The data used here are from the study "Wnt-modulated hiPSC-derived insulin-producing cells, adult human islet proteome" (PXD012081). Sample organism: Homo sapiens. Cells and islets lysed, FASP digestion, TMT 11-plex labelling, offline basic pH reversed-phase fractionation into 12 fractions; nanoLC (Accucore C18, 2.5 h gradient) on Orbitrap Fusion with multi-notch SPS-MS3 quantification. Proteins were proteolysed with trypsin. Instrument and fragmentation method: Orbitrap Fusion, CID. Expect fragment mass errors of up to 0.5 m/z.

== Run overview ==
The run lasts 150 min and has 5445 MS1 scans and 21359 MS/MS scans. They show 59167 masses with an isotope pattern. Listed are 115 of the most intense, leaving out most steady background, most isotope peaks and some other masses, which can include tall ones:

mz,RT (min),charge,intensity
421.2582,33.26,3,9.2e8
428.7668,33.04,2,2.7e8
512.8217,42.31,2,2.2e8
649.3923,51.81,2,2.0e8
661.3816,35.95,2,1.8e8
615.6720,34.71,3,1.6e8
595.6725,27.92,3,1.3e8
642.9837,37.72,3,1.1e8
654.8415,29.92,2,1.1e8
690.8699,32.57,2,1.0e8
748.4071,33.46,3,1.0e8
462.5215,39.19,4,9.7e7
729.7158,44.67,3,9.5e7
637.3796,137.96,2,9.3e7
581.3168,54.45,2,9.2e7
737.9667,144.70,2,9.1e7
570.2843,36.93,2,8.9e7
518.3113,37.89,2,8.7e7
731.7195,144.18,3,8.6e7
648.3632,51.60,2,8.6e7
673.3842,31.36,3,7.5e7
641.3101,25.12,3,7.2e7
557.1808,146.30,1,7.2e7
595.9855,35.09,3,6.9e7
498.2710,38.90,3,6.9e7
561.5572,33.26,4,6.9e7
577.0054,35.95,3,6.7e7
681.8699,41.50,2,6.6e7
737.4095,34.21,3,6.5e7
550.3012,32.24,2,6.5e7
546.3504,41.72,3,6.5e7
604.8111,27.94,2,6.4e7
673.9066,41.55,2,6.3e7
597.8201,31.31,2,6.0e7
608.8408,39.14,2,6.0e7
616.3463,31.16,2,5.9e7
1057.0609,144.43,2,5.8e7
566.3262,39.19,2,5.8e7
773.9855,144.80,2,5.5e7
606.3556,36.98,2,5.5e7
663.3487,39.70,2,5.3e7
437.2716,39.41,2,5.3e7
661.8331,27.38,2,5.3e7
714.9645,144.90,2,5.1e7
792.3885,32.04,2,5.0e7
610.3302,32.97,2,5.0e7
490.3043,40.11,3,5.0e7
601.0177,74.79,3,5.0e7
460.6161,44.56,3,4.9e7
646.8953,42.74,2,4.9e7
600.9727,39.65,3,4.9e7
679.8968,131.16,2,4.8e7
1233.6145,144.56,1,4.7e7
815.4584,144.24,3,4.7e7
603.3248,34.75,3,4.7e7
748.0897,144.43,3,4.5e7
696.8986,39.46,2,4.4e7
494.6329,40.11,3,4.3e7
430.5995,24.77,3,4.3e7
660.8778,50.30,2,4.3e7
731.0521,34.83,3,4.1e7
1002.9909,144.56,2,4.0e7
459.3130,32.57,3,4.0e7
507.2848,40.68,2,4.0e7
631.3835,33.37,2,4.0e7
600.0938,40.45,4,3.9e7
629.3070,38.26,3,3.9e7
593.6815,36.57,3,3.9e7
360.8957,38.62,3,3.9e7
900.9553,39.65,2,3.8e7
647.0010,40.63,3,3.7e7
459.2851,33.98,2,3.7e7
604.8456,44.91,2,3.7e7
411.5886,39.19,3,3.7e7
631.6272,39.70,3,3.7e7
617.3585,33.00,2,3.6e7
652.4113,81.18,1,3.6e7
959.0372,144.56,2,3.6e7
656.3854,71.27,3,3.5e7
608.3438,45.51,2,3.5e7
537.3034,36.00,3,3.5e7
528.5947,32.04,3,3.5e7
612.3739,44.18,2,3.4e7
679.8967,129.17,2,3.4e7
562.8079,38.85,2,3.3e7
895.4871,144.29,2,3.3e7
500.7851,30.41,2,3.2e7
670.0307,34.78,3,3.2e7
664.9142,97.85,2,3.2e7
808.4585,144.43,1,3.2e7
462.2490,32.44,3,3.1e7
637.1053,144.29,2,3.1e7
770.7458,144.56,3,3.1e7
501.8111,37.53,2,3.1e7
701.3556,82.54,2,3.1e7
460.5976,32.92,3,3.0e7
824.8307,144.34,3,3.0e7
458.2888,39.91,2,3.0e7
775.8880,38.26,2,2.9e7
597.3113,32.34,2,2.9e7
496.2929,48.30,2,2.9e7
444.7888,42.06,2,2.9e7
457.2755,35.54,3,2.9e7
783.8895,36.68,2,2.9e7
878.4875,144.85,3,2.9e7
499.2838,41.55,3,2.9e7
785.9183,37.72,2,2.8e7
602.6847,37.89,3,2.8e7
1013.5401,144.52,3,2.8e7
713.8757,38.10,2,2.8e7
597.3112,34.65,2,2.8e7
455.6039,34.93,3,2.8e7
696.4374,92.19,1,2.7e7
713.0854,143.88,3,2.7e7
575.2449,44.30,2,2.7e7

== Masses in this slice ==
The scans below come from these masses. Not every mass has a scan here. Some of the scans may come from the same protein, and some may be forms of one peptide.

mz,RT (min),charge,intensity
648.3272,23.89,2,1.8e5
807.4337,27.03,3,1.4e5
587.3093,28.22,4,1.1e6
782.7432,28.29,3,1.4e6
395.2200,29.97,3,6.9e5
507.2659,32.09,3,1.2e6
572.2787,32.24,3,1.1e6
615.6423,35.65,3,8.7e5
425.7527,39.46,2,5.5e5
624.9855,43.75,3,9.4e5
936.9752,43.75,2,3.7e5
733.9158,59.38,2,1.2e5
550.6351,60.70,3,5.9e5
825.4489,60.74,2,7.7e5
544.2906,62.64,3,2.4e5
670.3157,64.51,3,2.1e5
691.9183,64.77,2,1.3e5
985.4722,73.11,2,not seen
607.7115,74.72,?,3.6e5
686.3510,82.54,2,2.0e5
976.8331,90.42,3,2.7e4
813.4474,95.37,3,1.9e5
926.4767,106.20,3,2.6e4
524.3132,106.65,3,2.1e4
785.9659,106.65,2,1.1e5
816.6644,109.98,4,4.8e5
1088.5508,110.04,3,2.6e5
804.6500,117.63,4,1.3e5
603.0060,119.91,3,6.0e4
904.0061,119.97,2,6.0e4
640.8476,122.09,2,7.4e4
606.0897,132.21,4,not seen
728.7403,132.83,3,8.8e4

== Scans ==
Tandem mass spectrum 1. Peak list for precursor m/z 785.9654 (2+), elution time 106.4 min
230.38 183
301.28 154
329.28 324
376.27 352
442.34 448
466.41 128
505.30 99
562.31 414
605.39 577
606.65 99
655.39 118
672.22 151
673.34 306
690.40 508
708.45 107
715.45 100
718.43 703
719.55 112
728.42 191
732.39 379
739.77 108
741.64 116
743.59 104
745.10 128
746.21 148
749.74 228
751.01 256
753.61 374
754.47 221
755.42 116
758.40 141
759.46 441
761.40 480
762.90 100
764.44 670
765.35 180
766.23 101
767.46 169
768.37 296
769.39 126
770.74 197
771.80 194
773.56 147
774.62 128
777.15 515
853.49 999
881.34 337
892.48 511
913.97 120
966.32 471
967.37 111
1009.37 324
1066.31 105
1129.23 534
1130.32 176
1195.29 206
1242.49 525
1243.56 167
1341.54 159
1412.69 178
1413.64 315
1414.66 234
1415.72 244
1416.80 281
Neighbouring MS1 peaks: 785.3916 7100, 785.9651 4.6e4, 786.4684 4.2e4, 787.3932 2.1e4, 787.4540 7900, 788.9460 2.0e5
Putative peptide: (tmt)-VLYLYQGEK(tmt) 0.99
From: Constitutive coactivator of peroxisome proliferator-activated receptor gamma (FAM120B, Q96EK7)
Assigned peaks: 376.27 [y(1)+]; 505.30 [y(2)+]; 562.31 [y(3)+]; 690.40 [y(4)+]; 853.49 [y(5)+]; 966.32 [y(6)+]; 1242.49 [y(8)+]; 329.28 [b(1)+]; 442.34 [b(2)+]; 605.39 [b(3)+]; 718.43 [b(4)+]; 881.34 [b(5)+]; 1009.37 [b(6)+]; 301.28 [a(1)+]; 777.15 [precursor-H2O++]; 719.55 [b(4)+ iso1]; 967.37 [y(6)+ iso1]; 1243.56 [y(8)+ iso1]

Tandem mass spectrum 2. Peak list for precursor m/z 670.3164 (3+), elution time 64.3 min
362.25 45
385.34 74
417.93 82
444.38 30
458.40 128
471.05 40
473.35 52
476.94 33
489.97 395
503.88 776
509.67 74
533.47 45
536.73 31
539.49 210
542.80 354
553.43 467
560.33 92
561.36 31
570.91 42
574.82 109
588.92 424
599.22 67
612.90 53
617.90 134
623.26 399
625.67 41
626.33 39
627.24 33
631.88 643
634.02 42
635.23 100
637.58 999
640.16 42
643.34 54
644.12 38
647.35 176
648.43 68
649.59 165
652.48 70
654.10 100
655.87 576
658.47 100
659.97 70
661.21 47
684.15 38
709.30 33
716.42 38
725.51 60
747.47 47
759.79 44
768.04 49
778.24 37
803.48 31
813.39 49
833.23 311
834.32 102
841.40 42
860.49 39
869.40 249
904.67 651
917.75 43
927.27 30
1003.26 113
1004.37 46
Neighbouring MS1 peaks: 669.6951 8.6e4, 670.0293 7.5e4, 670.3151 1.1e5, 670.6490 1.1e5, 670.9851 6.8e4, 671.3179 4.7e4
Putative peptide: (tmt)-DFC(cam)GC(cam)HVAWSGSQLR 0.99
From: Alpha-N-acetylglucosaminidase (NAGLU, P54802)
Assigned peaks: 560.33 [y(5)+]; 647.35 [y(6)+]; 904.67 [y(8)+]; 570.91 [y(10)++]; 709.30 [b(4)+]; 869.40 [b(5)+]; 503.88 [b(6)++]; 553.43 [b(7)++]; 588.92 [b(8)++]; 725.51 [b(10)++]; 833.23 [y(14)++ or y(7)+]; 561.36 [y(5)+ iso1]; 648.43 [y(6)+ iso1]

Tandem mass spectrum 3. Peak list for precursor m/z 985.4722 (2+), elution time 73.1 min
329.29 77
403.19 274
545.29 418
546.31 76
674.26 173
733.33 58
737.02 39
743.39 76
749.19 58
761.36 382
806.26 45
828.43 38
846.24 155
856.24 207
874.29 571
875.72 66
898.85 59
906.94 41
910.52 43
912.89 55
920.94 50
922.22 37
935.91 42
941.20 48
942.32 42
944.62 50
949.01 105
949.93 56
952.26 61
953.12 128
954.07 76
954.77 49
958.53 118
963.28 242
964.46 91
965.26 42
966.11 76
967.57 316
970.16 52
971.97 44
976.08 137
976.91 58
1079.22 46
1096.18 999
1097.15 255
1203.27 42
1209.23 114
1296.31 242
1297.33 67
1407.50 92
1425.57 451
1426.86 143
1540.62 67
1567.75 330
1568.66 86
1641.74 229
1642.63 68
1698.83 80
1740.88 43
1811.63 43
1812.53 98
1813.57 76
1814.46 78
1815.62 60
Putative peptide: (tmt)-VTDESIPSYSGSDMPR 0.99
From: A-kinase anchor protein 9 (AKAP9, Q99996)
Assigned peaks: 403.19 [y(3)+]; 749.19 [y(7)+]; 1096.18 [y(10)+]; 1209.23 [y(11)+]; 1296.31 [y(12)+]; 1425.57 [y(13)+]; 1540.62 [y(14)+]; 1641.74 [y(15)+]; 329.29 [b(1)+]; 545.29 [b(3)+]; 674.26 [b(4)+]; 761.36 [b(5)+]; 874.29 [b(6)+]; 1567.75 [b(13)+]; 1698.83 [b(14)+]; 1407.50 [y(13)-H2O+]; 743.39 [b(5)-H2O+]; 856.24 [b(6)-H2O+]; 733.33 [a(5)+]; 846.24 [a(6)+]; 976.08 [precursor-H2O++]; 546.31 [b(3)+ iso1]; 1097.15 [y(10)+ iso1]; 1297.33 [y(12)+ iso1]; 1568.66 [b(13)+ iso1]; 1642.63 [y(15)+ iso1]

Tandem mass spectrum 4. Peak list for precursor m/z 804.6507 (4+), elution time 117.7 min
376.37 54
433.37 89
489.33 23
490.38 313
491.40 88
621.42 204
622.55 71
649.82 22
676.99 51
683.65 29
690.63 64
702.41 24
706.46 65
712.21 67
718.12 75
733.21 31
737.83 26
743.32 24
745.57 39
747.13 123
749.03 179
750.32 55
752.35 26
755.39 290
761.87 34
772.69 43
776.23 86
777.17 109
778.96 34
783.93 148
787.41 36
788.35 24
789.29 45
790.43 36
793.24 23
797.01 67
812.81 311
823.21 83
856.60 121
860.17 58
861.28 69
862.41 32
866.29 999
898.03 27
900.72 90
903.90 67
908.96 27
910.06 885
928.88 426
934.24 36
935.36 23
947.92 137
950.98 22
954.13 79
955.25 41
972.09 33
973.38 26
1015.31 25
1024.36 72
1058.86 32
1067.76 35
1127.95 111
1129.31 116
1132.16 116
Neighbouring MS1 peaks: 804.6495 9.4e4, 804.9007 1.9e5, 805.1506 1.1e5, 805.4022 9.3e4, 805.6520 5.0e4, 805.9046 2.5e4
Putative peptide: (tmt)-SNQLFN(deam)GHGGHIMPPTQSQFGEMGGK(tmt) 0.80; alternatively (tmt)-SN(deam)QLFNGHGGHIMPPTQSQFGEMGGK(tmt) 0.10
The site of the modification is ambiguous.
From: Eukaryotic translation initiation factor 4 gamma 2 (EIF4G2, P78344)
Assigned peaks (top candidate): 376.37 [y(1)+]; 433.37 [y(2)+]; 490.38 [y(3)+]; 621.42 [y(4)+]; 750.32 [y(5)+]; 797.01 [y(13)++]; 747.13 [b(12)++]; 812.81 [b(13)++]; 1067.76 [b(18)++]; 823.21 [b(21)+++]; 928.88 [b(24)+++]; 947.92 [b(25)+++]; 900.72 [b(15)-H2O++]; 491.40 [y(3)+ iso1]; 622.55 [y(4)+ iso1]

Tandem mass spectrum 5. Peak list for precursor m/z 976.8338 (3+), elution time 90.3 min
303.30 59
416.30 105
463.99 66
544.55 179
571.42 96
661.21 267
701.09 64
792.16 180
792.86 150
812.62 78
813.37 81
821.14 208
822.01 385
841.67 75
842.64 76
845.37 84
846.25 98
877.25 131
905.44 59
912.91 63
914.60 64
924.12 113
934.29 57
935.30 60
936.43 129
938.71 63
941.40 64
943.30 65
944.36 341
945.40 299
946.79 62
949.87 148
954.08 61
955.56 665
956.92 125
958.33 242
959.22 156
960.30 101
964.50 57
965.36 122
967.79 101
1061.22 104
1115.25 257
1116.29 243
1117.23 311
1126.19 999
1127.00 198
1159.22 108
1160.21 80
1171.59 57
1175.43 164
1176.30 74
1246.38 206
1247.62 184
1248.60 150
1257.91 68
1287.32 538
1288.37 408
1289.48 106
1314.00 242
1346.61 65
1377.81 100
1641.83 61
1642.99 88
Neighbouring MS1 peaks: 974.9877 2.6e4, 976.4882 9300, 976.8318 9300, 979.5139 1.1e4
Putative peptide: (tmt)-AEAGADTVGSAQPQAVANSQSETLLGAR 0.90
From: Armadillo repeat-containing X-linked protein 4 (ARMCX4, Q5H9R4)
Assigned peaks: 416.30 [y(4)+]; 846.25 [y(8)+]; 1061.22 [y(10)+]; 1175.43 [y(11)+]; 1246.38 [y(12)+]; 1641.83 [y(16)+]; 821.14 [y(16)++]; 964.50 [y(19)++]; 845.37 [b(7)+]; 944.36 [b(8)+]; 544.55 [b(10)++]; 1159.22 [b(11)+]; 1287.32 [b(12)+]; 792.16 [b(15)++]; 841.67 [b(16)++]; 877.25 [b(17)++]; 934.29 [b(18)++]; 1314.00 [b(25)++]; 1377.81 [b(27)++]; 955.56 [y(19)-H2O++]; 1160.21 [b(11)+ iso1]; 1176.30 [y(11)+ iso1]; 1288.37 [b(12)+ iso1]

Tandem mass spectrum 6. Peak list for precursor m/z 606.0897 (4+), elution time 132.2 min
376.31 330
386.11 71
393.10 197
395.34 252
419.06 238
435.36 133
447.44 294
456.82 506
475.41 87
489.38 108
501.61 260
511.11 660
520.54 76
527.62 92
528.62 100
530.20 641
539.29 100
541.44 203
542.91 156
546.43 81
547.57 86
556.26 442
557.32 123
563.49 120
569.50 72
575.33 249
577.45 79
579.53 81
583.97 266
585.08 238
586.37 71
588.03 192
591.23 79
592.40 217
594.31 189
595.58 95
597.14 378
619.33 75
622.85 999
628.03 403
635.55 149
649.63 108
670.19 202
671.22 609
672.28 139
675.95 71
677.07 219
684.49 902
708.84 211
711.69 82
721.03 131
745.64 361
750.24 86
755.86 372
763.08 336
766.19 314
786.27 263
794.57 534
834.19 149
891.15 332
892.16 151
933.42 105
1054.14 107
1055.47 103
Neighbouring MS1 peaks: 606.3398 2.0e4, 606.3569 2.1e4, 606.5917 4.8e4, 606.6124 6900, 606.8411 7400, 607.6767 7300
Putative peptide: (tmt)-TRK(tmt)PLEALYGYDYFAR 0.99
From: Serine hydrolase BPHL (BPHL, Q86WA6)
Assigned peaks: 393.10 [y(3)+]; 556.26 [y(4)+]; 671.22 [y(5)+]; 834.19 [y(6)+]; 891.15 [y(7)+]; 592.40 [b(6)++]; 628.03 [b(7)++]; 456.82 [b(8)+++]; 766.19 [b(9)++]; 511.11 [b(9)+++]; 794.57 [b(10)++]; 530.20 [b(10)+++]; 933.42 [b(12)++]; 622.85 [b(12)+++]; 684.49 [y(11)++ or b(8)++]; 557.32 [y(4)+ iso1]; 672.28 [y(5)+ iso1]; 892.16 [y(7)+ iso1]

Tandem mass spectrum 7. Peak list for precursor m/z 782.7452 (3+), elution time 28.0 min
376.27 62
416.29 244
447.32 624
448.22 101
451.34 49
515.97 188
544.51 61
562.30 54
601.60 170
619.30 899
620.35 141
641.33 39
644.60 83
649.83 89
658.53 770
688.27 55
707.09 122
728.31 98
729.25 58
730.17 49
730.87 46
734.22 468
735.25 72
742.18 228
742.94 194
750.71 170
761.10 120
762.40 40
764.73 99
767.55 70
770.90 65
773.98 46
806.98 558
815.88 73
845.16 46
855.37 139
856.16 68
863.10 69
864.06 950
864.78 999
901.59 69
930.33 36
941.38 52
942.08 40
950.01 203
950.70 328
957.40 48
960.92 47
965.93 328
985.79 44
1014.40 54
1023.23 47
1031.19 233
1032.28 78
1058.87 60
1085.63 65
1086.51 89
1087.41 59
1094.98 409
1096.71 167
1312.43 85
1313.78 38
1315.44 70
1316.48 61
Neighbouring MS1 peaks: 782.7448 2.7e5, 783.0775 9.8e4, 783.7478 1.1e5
Putative peptide: (tmt)-ADAGK(tmt)EGNNPAEN(deam)GDAK(tmt) 0.95
From: Non-histone chromosomal protein HMG-17 (HMGN2, P05204)
Assigned peaks: 376.27 [y(1)+]; 447.32 [y(2)+]; 562.30 [y(3)+]; 619.30 [y(4)+]; 734.22 [y(5)+]; 930.33 [y(14)++]; 965.93 [y(15)++]; 644.60 [y(15)+++]; 416.29 [b(2)+]; 901.59 [b(5)+]; 451.34 [b(5)++]; 658.53 [b(9)++]; 707.09 [b(10)++]; 742.18 [b(11)++]; 806.98 [b(12)++]; 864.78 [b(13)++]; 950.70 [b(15)++]; 855.37 [b(13)-H2O++]; 515.97 [b(6)++ or y(8)++]; 601.60 [b(8)++ or y(13)+++]; 448.22 [y(2)+ iso1]; 620.35 [y(4)+ iso1]; 735.25 [y(5)+ iso1]

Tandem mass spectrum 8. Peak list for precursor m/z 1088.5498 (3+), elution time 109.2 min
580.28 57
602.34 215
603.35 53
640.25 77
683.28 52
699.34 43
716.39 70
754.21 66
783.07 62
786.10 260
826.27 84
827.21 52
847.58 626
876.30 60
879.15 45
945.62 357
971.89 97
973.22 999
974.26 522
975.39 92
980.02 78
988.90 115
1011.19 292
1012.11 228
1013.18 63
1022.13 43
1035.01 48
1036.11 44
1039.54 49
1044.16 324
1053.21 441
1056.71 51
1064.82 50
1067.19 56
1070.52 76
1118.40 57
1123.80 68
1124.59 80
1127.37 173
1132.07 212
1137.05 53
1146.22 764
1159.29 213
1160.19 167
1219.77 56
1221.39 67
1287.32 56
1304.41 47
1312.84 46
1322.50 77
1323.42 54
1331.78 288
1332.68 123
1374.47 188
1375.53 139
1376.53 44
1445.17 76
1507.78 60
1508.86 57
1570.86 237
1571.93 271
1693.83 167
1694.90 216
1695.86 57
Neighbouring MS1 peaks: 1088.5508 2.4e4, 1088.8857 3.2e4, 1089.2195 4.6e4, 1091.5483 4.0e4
Putative peptide: (tmt)-C(cam)LHSVGQPLTGQGEPVSQWPC(cam)NPEK(tmt) 0.99
From: Phosphoenolpyruvate carboxykinase [GTP], mitochondrial (PCK2, Q16822)
Assigned peaks: 602.34 [y(3)+]; 716.39 [y(4)+]; 876.30 [y(5)+]; 973.22 [y(6)+]; 1159.29 [y(7)+]; 580.28 [y(7)++]; 1287.32 [y(8)+]; 1374.47 [y(9)+]; 1570.86 [y(11)+]; 786.10 [y(11)++]; 971.89 [y(15)++]; 1022.13 [y(16)++]; 1127.37 [y(18)++]; 1219.77 [y(20)++]; 640.25 [b(3)+]; 826.27 [b(5)+]; 1011.19 [b(7)+]; 1221.39 [b(9)+]; 1322.50 [b(10)+]; 1507.78 [b(12)+]; 754.21 [b(12)++]; 783.07 [b(13)++]; 1693.83 [b(14)+]; 847.58 [b(14)++]; 945.62 [b(16)++]; 988.90 [b(17)++]; 1053.21 [b(18)++]; 1146.22 [b(19)++]; 1331.78 [b(22)++]; 1044.16 [b(18)-H2O++]; 1137.05 [b(19)-H2O++]; 603.35 [y(3)+ iso1]; 827.21 [b(5)+ iso1]; 974.26 [y(6)+ iso1]; 1012.11 [b(7)+ iso1]; 1160.19 [y(7)+ iso1]; 1323.42 [b(10)+ iso1]; 1375.53 [y(9)+ iso1]; 1508.86 [b(12)+ iso1]; 1571.93 [y(11)+ iso1]; 1694.90 [b(14)+ iso1]

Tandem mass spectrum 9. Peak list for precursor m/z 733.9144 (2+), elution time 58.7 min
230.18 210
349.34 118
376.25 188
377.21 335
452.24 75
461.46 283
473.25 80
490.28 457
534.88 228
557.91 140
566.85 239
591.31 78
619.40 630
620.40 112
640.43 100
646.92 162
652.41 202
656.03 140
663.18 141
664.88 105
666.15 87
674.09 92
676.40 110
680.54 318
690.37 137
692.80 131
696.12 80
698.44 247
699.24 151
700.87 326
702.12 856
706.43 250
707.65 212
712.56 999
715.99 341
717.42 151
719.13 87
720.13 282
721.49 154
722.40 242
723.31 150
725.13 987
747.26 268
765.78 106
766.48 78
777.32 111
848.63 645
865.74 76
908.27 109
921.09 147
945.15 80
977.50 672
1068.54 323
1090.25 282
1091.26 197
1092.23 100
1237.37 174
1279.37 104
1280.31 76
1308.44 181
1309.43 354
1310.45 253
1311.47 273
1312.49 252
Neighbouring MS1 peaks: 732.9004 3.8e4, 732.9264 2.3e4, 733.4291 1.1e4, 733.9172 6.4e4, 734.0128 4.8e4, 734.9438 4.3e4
Putative peptide: (tmt)-FLETGAENK(tmt) 0.99
From: Guanine nucleotide exchange factor DBS (MCF2L, O15068)
Assigned peaks: 376.25 [y(1)+]; 690.37 [y(4)+]; 747.26 [y(5)+]; 848.63 [y(6)+]; 977.50 [y(7)+]; 377.21 [b(1)+]; 777.32 [b(5)+]; 349.34 [a(1)+]; 591.31 [a(3)+]; 490.28 [y(2)+ or b(2)+]; 619.40 [y(3)+ or b(3)+]; 725.13 [precursor-H2O++]

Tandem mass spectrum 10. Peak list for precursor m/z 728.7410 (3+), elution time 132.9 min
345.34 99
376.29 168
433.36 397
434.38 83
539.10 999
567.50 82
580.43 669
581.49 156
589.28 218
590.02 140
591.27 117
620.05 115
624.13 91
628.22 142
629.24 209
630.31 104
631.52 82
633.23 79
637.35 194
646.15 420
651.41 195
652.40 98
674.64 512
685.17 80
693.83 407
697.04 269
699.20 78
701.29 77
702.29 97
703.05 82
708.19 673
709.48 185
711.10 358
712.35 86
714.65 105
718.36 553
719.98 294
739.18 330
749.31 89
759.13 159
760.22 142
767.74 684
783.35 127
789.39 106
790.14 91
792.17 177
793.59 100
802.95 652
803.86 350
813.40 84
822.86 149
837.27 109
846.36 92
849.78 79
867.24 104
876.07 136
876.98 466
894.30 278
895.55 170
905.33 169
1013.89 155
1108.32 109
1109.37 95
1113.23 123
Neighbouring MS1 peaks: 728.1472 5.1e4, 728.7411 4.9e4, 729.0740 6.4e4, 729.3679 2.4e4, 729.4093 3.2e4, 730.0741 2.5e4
Putative peptide: (tmt)-ARYEIVDTLGEGAFGK(tmt) 0.99
From: Dual specificity protein kinase CLK1 (CLK1, P49759) (or a close relative)
Assigned peaks: 376.29 [y(1)+]; 433.36 [y(2)+]; 580.43 [y(3)+]; 651.41 [y(4)+]; 708.19 [y(5)+]; 894.30 [y(7)+]; 718.36 [y(12)++]; 783.35 [y(13)++]; 749.31 [b(4)+]; 539.10 [b(7)++]; 589.28 [b(8)++]; 646.15 [b(9)++]; 674.64 [b(10)++]; 739.18 [b(11)++]; 767.74 [b(12)++]; 802.95 [b(13)++]; 905.33 [b(15)++]; 633.23 [y(4)-H2O+]; 434.38 [y(2)+ iso1]; 581.49 [y(3)+ iso1]; 652.40 [y(4)+ iso1]

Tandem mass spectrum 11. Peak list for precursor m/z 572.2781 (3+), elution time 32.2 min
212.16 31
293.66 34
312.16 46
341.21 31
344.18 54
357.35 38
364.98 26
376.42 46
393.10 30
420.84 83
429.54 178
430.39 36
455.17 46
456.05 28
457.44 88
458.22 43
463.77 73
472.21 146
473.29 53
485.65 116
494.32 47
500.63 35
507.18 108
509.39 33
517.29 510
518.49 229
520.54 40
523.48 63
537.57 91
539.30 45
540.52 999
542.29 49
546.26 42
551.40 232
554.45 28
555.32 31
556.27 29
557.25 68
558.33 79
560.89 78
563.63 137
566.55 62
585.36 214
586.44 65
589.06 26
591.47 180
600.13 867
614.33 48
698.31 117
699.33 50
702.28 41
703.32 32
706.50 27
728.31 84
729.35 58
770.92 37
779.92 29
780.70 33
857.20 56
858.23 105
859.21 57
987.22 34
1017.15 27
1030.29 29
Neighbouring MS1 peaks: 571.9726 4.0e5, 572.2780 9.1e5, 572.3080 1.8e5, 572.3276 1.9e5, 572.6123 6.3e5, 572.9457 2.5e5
Putative peptide: (tmt)-ATDPNEC(cam)IIC(cam)HR 0.99
From: Sal-like protein 1 (SALL1, Q9NSC2)
Assigned peaks: 312.16 [y(2)+]; 472.21 [y(3)+]; 585.36 [y(4)+]; 698.31 [y(5)+]; 494.32 [y(7)++]; 551.40 [y(8)++]; 600.13 [y(9)++]; 517.29 [b(3)+]; 614.33 [b(4)+]; 728.31 [b(5)+]; 702.28 [b(10)++]; 770.92 [b(11)++]; 455.17 [y(3)-NH3+]; 429.54 [y(6)++ or b(6)++]; 485.65 [y(7)-NH3++ or y(7)-H2O++]; 473.29 [y(3)+ iso1]; 518.49 [b(3)+ iso1]; 586.44 [y(4)+ iso1]; 699.33 [y(5)+ iso1]

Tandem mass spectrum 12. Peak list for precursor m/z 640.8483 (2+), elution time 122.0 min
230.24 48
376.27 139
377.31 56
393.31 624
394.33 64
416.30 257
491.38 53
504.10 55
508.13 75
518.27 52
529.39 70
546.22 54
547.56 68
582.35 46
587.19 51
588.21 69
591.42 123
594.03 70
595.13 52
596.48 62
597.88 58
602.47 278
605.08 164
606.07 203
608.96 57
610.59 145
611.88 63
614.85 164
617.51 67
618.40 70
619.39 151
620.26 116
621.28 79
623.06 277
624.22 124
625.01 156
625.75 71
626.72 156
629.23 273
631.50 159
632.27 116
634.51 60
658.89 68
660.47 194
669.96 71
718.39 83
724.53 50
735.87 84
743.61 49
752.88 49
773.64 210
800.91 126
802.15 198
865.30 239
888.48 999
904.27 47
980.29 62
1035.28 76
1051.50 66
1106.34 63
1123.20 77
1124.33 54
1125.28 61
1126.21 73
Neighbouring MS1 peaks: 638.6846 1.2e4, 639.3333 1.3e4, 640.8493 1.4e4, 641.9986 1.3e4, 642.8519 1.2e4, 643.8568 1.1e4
Putative peptide: (tmt)-ADIMIDFAR 0.99
From: Stromelysin-3 (MMP11, P24347)
Assigned peaks: 393.31 [y(3)+]; 416.30 [b(2)+]; 529.39 [b(3)+]; 660.47 [b(4)+]; 773.64 [b(5)+]; 888.48 [b(6)+]; 376.27 [y(3)-NH3+]; 394.33 [y(3)+ iso1]

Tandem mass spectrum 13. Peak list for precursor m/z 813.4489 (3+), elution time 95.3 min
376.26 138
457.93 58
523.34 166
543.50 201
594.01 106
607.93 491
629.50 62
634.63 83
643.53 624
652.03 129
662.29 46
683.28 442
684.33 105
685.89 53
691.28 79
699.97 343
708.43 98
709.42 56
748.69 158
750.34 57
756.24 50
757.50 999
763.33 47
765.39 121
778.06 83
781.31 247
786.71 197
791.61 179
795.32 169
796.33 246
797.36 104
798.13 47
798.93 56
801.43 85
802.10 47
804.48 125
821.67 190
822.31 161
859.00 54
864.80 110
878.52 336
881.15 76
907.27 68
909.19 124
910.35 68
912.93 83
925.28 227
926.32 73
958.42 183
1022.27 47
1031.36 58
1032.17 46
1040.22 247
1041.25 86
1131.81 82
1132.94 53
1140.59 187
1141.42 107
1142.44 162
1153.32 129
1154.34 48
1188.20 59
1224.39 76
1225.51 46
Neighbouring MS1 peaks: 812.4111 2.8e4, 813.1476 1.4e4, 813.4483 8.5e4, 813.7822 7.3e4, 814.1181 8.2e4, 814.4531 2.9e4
Putative peptide: (tmt)-K(tmt)AQQGNEALDEIC(cam)FK(tmt) 0.99
From: Integrator complex subunit 8 (INTS8, Q75QN2)
Assigned peaks: 376.26 [y(1)+]; 523.34 [y(2)+]; 683.28 [y(3)+]; 796.33 [y(4)+]; 925.28 [y(5)+]; 1040.22 [y(6)+]; 1153.32 [y(7)+]; 1224.39 [y(8)+]; 457.93 [b(4)++]; 543.50 [b(6)++]; 607.93 [b(7)++]; 643.53 [b(8)++]; 699.97 [b(9)++]; 757.50 [b(10)++]; 821.67 [b(11)++]; 878.52 [b(12)++]; 958.42 [b(13)++]; 684.33 [y(3)+ iso1]; 797.36 [y(4)+ iso1]; 1041.25 [y(6)+ iso1]; 1154.34 [y(7)+ iso1]; 1225.51 [y(8)+ iso1]

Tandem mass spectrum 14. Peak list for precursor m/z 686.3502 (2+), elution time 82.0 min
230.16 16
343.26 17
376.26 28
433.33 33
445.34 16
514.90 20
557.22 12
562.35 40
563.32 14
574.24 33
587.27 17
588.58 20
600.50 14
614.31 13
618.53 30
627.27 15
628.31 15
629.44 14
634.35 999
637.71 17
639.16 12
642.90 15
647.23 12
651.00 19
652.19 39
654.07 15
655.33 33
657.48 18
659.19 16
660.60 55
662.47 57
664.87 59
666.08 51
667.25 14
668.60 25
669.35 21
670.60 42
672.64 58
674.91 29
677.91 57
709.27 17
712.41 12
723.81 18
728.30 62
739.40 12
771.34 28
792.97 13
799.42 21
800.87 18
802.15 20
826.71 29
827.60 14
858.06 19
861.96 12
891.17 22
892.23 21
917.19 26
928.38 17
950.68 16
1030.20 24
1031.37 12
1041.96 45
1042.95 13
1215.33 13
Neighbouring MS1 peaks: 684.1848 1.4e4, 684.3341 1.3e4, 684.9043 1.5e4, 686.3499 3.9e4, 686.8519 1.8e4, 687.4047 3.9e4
Putative peptide: unidentified

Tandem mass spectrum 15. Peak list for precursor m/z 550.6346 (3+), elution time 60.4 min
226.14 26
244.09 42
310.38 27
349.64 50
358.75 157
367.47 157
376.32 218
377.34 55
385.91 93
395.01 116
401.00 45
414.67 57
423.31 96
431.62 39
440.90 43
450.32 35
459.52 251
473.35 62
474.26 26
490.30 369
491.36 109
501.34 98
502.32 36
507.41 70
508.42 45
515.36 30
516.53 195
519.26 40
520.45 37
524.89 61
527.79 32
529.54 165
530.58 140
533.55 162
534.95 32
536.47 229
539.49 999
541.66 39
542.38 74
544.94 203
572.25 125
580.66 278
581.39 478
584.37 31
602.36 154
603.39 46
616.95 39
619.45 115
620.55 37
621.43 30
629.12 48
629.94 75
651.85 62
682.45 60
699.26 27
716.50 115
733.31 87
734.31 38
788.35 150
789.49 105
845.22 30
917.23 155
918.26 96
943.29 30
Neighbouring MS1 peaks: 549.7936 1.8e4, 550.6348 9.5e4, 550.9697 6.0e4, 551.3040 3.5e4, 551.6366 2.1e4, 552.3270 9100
Putative peptide: (tmt)-SLATWENENK(tmt) 0.99
From: Cellular retinoic acid-binding protein 1 (CRABP1, P29762)
Assigned peaks: 376.32 [y(1)+]; 490.30 [y(2)+]; 619.45 [y(3)+]; 733.31 [y(4)+]; 367.47 [y(4)++]; 524.89 [y(6)++]; 501.34 [b(3)+]; 788.35 [b(5)+]; 395.01 [b(5)++]; 459.52 [b(6)++]; 580.66 [b(8)++]; 584.37 [b(4)-H2O+]; 385.91 [b(5)-H2O++]; 602.36 [b(4)+ or y(3)-NH3+]; 544.94 [precursor-H2O+++]; 377.34 [y(1)+ iso1]; 491.36 [y(2)+ iso1]; 502.32 [b(3)+ iso1]; 620.55 [y(3)+ iso1]; 734.31 [y(4)+ iso1]

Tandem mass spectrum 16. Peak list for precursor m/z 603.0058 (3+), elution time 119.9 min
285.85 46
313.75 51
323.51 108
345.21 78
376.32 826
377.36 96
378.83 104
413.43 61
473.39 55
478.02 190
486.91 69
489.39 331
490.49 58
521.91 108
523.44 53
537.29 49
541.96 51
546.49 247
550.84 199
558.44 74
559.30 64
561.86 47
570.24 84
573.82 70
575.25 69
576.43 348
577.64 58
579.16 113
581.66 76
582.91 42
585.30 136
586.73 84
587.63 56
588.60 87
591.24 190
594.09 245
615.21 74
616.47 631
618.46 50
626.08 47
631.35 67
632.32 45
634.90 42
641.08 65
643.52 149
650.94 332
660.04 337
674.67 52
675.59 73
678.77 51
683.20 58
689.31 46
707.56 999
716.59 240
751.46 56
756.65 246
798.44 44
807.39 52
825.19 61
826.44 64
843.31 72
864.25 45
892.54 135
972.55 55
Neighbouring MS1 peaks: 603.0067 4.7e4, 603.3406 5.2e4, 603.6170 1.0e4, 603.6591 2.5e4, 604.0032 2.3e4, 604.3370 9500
Putative peptide: (tmt)-DANILSEQMSLK(tmt) 0.99
From: Calmodulin-regulated spectrin-associated protein 1 (CAMSAP1, Q5T5Y3)
Assigned peaks: 376.32 [y(1)+]; 489.39 [y(2)+]; 576.43 [y(3)+]; 707.56 [y(4)+]; 582.91 [y(8)++]; 345.21 [b(1)+]; 643.52 [b(4)+]; 756.65 [b(5)+]; 378.83 [b(5)++]; 972.55 [b(7)+]; 550.84 [b(8)++]; 616.47 [b(9)++]; 660.04 [b(10)++]; 716.59 [b(11)++]; 558.44 [y(3)-H2O+]; 478.02 [b(7)-H2O++]; 650.94 [b(10)-H2O++]; 377.36 [y(1)+ iso1]; 490.49 [y(2)+ iso1]

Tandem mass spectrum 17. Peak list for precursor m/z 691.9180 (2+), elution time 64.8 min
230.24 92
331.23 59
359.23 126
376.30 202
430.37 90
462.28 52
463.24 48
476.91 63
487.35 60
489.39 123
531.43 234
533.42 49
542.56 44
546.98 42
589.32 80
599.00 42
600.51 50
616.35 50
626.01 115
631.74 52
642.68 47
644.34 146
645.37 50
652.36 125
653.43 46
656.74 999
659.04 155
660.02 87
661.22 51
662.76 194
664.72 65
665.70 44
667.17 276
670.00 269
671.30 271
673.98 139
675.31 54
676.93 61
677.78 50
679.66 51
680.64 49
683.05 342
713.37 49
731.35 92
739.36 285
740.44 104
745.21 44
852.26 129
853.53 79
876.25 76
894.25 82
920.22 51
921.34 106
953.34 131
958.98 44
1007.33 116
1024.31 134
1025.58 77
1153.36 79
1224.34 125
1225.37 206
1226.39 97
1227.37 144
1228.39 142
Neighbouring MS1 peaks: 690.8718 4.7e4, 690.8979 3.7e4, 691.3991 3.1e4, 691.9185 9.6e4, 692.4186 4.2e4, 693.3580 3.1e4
Putative peptide: (tmt)-EATISYIK(tmt) 0.99
From: Phosphatidylinositol 4,5-bisphosphate 3-kinase catalytic subunit beta isoform (PIK3CB, P42338)
Assigned peaks: 376.30 [y(1)+]; 489.39 [y(2)+]; 652.36 [y(3)+]; 739.36 [y(4)+]; 852.26 [y(5)+]; 953.34 [y(6)+]; 359.23 [b(1)+]; 430.37 [b(2)+]; 531.43 [b(3)+]; 644.34 [b(4)+]; 731.35 [b(5)+]; 894.25 [b(6)+]; 1007.33 [b(7)+]; 713.37 [b(5)-H2O+]; 331.23 [a(1)+]; 616.35 [a(4)+]; 683.05 [precursor-H2O++]; 645.37 [b(4)+ iso1]; 653.43 [y(3)+ iso1]; 740.44 [y(4)+ iso1]

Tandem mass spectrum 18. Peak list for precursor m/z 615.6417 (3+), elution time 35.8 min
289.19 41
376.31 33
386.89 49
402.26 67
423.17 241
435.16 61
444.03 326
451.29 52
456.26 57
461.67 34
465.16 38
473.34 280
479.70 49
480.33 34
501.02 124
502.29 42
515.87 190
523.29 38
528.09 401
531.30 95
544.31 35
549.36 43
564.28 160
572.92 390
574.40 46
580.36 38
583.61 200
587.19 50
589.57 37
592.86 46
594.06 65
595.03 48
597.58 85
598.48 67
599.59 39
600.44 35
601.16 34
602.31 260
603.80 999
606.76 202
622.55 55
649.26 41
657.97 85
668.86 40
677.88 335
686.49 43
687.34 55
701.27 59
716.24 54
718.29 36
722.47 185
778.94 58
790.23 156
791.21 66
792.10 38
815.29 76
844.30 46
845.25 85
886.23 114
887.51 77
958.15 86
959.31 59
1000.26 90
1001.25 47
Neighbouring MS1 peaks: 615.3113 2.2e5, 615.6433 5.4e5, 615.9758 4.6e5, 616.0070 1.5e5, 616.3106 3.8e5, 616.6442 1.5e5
Putative peptide: (tmt)-HFSDQGENVAEINR 0.99
From: Peroxisomal ATPase PEX1 (PEX1, O43933)
Assigned peaks: 289.19 [y(2)+]; 402.26 [y(3)+]; 531.30 [y(4)+]; 602.31 [y(5)+]; 701.27 [y(6)+]; 815.29 [y(7)+]; 501.02 [y(9)++]; 716.24 [b(4)+]; 844.30 [b(5)+]; 423.17 [b(5)++]; 515.87 [b(7)++]; 572.92 [b(8)++]; 657.97 [b(10)++]; 722.47 [b(11)++]; 778.94 [b(12)++]

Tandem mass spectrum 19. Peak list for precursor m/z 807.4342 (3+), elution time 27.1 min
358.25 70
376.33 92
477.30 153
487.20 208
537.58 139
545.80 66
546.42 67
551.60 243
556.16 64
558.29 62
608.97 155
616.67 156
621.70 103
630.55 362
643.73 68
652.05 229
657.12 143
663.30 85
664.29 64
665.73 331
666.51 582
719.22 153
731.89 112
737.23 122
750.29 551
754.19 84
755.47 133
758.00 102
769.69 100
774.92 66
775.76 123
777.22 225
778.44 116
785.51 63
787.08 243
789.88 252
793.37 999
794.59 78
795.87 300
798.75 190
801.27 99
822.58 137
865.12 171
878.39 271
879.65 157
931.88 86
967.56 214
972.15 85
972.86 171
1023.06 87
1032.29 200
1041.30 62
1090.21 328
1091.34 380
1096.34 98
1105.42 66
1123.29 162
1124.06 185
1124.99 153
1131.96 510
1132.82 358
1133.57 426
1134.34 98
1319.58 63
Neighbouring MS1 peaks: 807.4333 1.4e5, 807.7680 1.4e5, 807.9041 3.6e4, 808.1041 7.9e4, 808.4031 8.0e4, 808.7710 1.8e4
Putative peptide: (tmt)-QEAGK(tmt)EGTAPSENGETK(tmt) 0.99
From: High mobility group nucleosome-binding domain-containing protein 3 (HMGN3, Q15651)
Assigned peaks: 376.33 [y(1)+]; 477.30 [y(2)+]; 663.30 [y(4)+]; 777.22 [y(5)+]; 1090.21 [y(8)+]; 545.80 [y(8)++]; 1319.58 [y(11)+]; 931.88 [y(14)++]; 967.56 [y(15)++]; 1032.29 [y(16)++]; 487.20 [b(2)+]; 558.29 [b(3)+]; 630.55 [b(8)++]; 665.73 [b(9)++]; 758.00 [b(11)++]; 822.58 [b(12)++]; 879.65 [b(13)++]; 972.86 [b(15)++]; 1023.06 [b(16)++ or y(16)-H2O++]

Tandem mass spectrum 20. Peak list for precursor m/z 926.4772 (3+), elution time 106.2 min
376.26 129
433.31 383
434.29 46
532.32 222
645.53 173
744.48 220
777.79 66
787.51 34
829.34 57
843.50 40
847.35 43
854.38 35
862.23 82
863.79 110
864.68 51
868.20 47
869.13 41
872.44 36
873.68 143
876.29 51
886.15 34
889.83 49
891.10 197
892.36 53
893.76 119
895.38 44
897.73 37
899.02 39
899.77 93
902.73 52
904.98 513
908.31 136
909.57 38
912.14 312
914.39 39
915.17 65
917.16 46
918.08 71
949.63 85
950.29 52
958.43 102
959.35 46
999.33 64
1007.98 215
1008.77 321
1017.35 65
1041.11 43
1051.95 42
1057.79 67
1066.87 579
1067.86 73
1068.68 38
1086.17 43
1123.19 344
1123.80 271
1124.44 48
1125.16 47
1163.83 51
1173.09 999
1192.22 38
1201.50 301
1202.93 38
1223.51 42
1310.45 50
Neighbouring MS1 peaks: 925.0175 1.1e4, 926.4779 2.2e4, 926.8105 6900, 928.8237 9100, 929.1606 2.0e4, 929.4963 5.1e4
Putative peptide: (tmt)-AGSSPSLEQDDGDEETSVVIVGK(tmt) 0.90
From: Serine/threonine-protein kinase/endoribonuclease IRE1 (ERN1, O75460)
Assigned peaks: 376.26 [y(1)+]; 433.31 [y(2)+]; 532.32 [y(3)+]; 744.48 [y(5)+]; 843.50 [y(6)+]; 958.43 [b(8)+]; 873.68 [b(15)++]; 1066.87 [b(19)++]; 1173.09 [b(21)++]; 1008.77 [b(18)-H2O++]; 645.53 [y(4)+ or y(10)++]; 1123.19 [y(19)++ or b(20)++]; 1201.50 [b(22)++ or b(10)+]; 434.29 [y(2)+ iso1]; 959.35 [b(8)+ iso1]

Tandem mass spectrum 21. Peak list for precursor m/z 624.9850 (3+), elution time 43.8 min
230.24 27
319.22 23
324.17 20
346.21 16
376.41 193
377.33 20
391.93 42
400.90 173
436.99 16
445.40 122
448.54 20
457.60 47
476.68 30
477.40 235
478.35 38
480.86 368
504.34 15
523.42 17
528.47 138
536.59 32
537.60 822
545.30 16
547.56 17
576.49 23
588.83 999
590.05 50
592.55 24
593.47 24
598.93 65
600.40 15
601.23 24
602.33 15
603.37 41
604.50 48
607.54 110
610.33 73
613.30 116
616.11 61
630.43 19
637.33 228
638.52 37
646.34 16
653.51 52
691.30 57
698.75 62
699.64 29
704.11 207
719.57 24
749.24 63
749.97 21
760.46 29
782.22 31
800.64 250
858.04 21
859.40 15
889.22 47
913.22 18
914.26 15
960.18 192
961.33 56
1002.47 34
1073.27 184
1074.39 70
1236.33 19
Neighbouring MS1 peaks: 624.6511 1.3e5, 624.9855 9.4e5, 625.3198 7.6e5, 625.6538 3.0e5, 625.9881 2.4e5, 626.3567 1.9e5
Putative peptide: (tmt)-DAETNEAIYC(cam)TK(tmt) 0.99
From: Ral GTPase-activating protein subunit alpha-1 (RALGAPA1, Q6GYQ0)
Assigned peaks: 376.41 [y(1)+]; 477.40 [y(2)+]; 637.33 [y(3)+]; 319.22 [y(3)++]; 800.64 [y(4)+]; 400.90 [y(4)++]; 760.46 [b(5)+]; 445.40 [b(6)++]; 960.18 [b(7)+]; 480.86 [b(7)++]; 1073.27 [b(8)+]; 537.60 [b(8)++]; 698.75 [b(10)++]; 528.47 [b(8)-H2O++]; 377.33 [y(1)+ iso1]; 478.35 [y(2)+ iso1]; 638.52 [y(3)+ iso1]; 961.33 [b(7)+ iso1]; 1074.39 [b(8)+ iso1]

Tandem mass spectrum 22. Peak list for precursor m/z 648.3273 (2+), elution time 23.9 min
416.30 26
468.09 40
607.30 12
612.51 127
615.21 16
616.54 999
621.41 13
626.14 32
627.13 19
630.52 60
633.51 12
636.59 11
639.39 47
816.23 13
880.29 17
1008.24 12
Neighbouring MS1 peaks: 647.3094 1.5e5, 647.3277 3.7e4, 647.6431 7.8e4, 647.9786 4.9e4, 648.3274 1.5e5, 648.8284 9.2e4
Putative peptide: (tmt)-ADLSAM(ox)SAER 0.60
From: Serpin B9 (SERPINB9, P50453), if the peptide is right
Assigned peaks: 416.30 [b(2)+]; 616.54 [b(4)+]; 639.39 [precursor-H2O++]

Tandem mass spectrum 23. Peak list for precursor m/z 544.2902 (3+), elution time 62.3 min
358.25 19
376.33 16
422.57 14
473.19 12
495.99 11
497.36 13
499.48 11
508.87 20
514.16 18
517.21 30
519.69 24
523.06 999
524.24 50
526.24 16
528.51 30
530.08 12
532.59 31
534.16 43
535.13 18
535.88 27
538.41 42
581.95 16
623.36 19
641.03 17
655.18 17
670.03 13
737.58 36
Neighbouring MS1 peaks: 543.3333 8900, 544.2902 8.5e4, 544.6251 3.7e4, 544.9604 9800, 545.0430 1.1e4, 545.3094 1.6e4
Putative peptide: (tmt)-RISEQFTAM(ox)FR 0.98
From: Tubulin beta-2A chain (TUBB2A, Q13885) (or a close relative)
Assigned peaks: 523.06 [y(8)++]

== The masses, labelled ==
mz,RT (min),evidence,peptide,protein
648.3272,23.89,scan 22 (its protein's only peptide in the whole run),(tmt)-ADLSAM(ox)SAER (uncertain),"SERPINB9, if the peptide is right (rests on one peptide)"
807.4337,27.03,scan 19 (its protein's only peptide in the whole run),(tmt)-QEAGK(tmt)EGTAPSENGETK(tmt),HMGN3 (rests on one peptide)
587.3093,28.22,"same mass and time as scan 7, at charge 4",(tmt)-ADAGK(tmt)EGNNPAEN(deam)GDAK(tmt),HMGN2
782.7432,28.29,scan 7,(tmt)-ADAGK(tmt)EGNNPAEN(deam)GDAK(tmt),HMGN2
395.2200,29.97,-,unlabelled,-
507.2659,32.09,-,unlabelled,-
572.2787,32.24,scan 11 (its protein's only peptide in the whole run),(tmt)-ATDPNEC(cam)IIC(cam)HR,SALL1 (rests on one peptide)
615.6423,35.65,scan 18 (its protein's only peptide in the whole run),(tmt)-HFSDQGENVAEINR,PEX1 (rests on one peptide)
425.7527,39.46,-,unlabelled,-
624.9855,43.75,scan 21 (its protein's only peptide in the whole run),(tmt)-DAETNEAIYC(cam)TK(tmt),RALGAPA1 (rests on one peptide)
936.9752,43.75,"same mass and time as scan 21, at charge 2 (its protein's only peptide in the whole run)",(tmt)-DAETNEAIYC(cam)TK(tmt),RALGAPA1 (rests on one peptide)
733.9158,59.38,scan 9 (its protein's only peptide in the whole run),(tmt)-FLETGAENK(tmt),MCF2L (rests on one peptide)
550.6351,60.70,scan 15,(tmt)-SLATWENENK(tmt),CRABP1
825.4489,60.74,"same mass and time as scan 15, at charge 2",(tmt)-SLATWENENK(tmt),CRABP1
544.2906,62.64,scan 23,(tmt)-RISEQFTAM(ox)FR,TUBB2A (or a close relative)
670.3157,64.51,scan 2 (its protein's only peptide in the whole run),(tmt)-DFC(cam)GC(cam)HVAWSGSQLR,NAGLU (rests on one peptide)
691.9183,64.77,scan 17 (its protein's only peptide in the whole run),(tmt)-EATISYIK(tmt),PIK3CB (rests on one peptide)
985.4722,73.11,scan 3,(tmt)-VTDESIPSYSGSDMPR,AKAP9
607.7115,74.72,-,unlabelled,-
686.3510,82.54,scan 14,unlabelled,-
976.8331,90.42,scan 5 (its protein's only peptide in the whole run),(tmt)-AEAGADTVGSAQPQAVANSQSETLLGAR,ARMCX4 (rests on one peptide)
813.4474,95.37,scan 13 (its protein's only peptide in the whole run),(tmt)-K(tmt)AQQGNEALDEIC(cam)FK(tmt),INTS8 (rests on one peptide)
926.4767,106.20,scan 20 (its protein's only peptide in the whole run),(tmt)-AGSSPSLEQDDGDEETSVVIVGK(tmt),ERN1 (rests on one peptide)
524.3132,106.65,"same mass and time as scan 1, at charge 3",(tmt)-VLYLYQGEK(tmt),FAM120B
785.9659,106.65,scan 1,(tmt)-VLYLYQGEK(tmt),FAM120B
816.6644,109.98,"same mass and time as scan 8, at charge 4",(tmt)-C(cam)LHSVGQPLTGQGEPVSQWPC(cam)NPEK(tmt),PCK2
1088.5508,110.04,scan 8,(tmt)-C(cam)LHSVGQPLTGQGEPVSQWPC(cam)NPEK(tmt),PCK2
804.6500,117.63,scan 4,(tmt)-SNQLFN(deam)GHGGHIMPPTQSQFGEMGGK(tmt) (site uncertain),EIF4G2
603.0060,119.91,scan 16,(tmt)-DANILSEQMSLK(tmt),CAMSAP1
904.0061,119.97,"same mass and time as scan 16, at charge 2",(tmt)-DANILSEQMSLK(tmt),CAMSAP1
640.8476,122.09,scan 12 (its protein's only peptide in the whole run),(tmt)-ADIMIDFAR,MMP11 (rests on one peptide)
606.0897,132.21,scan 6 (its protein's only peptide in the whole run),(tmt)-TRK(tmt)PLEALYGYDYFAR,BPHL (rests on one peptide)
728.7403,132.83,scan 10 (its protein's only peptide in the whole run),(tmt)-ARYEIVDTLGEGAFGK(tmt),CLK1 (or a close relative) (rests on one peptide)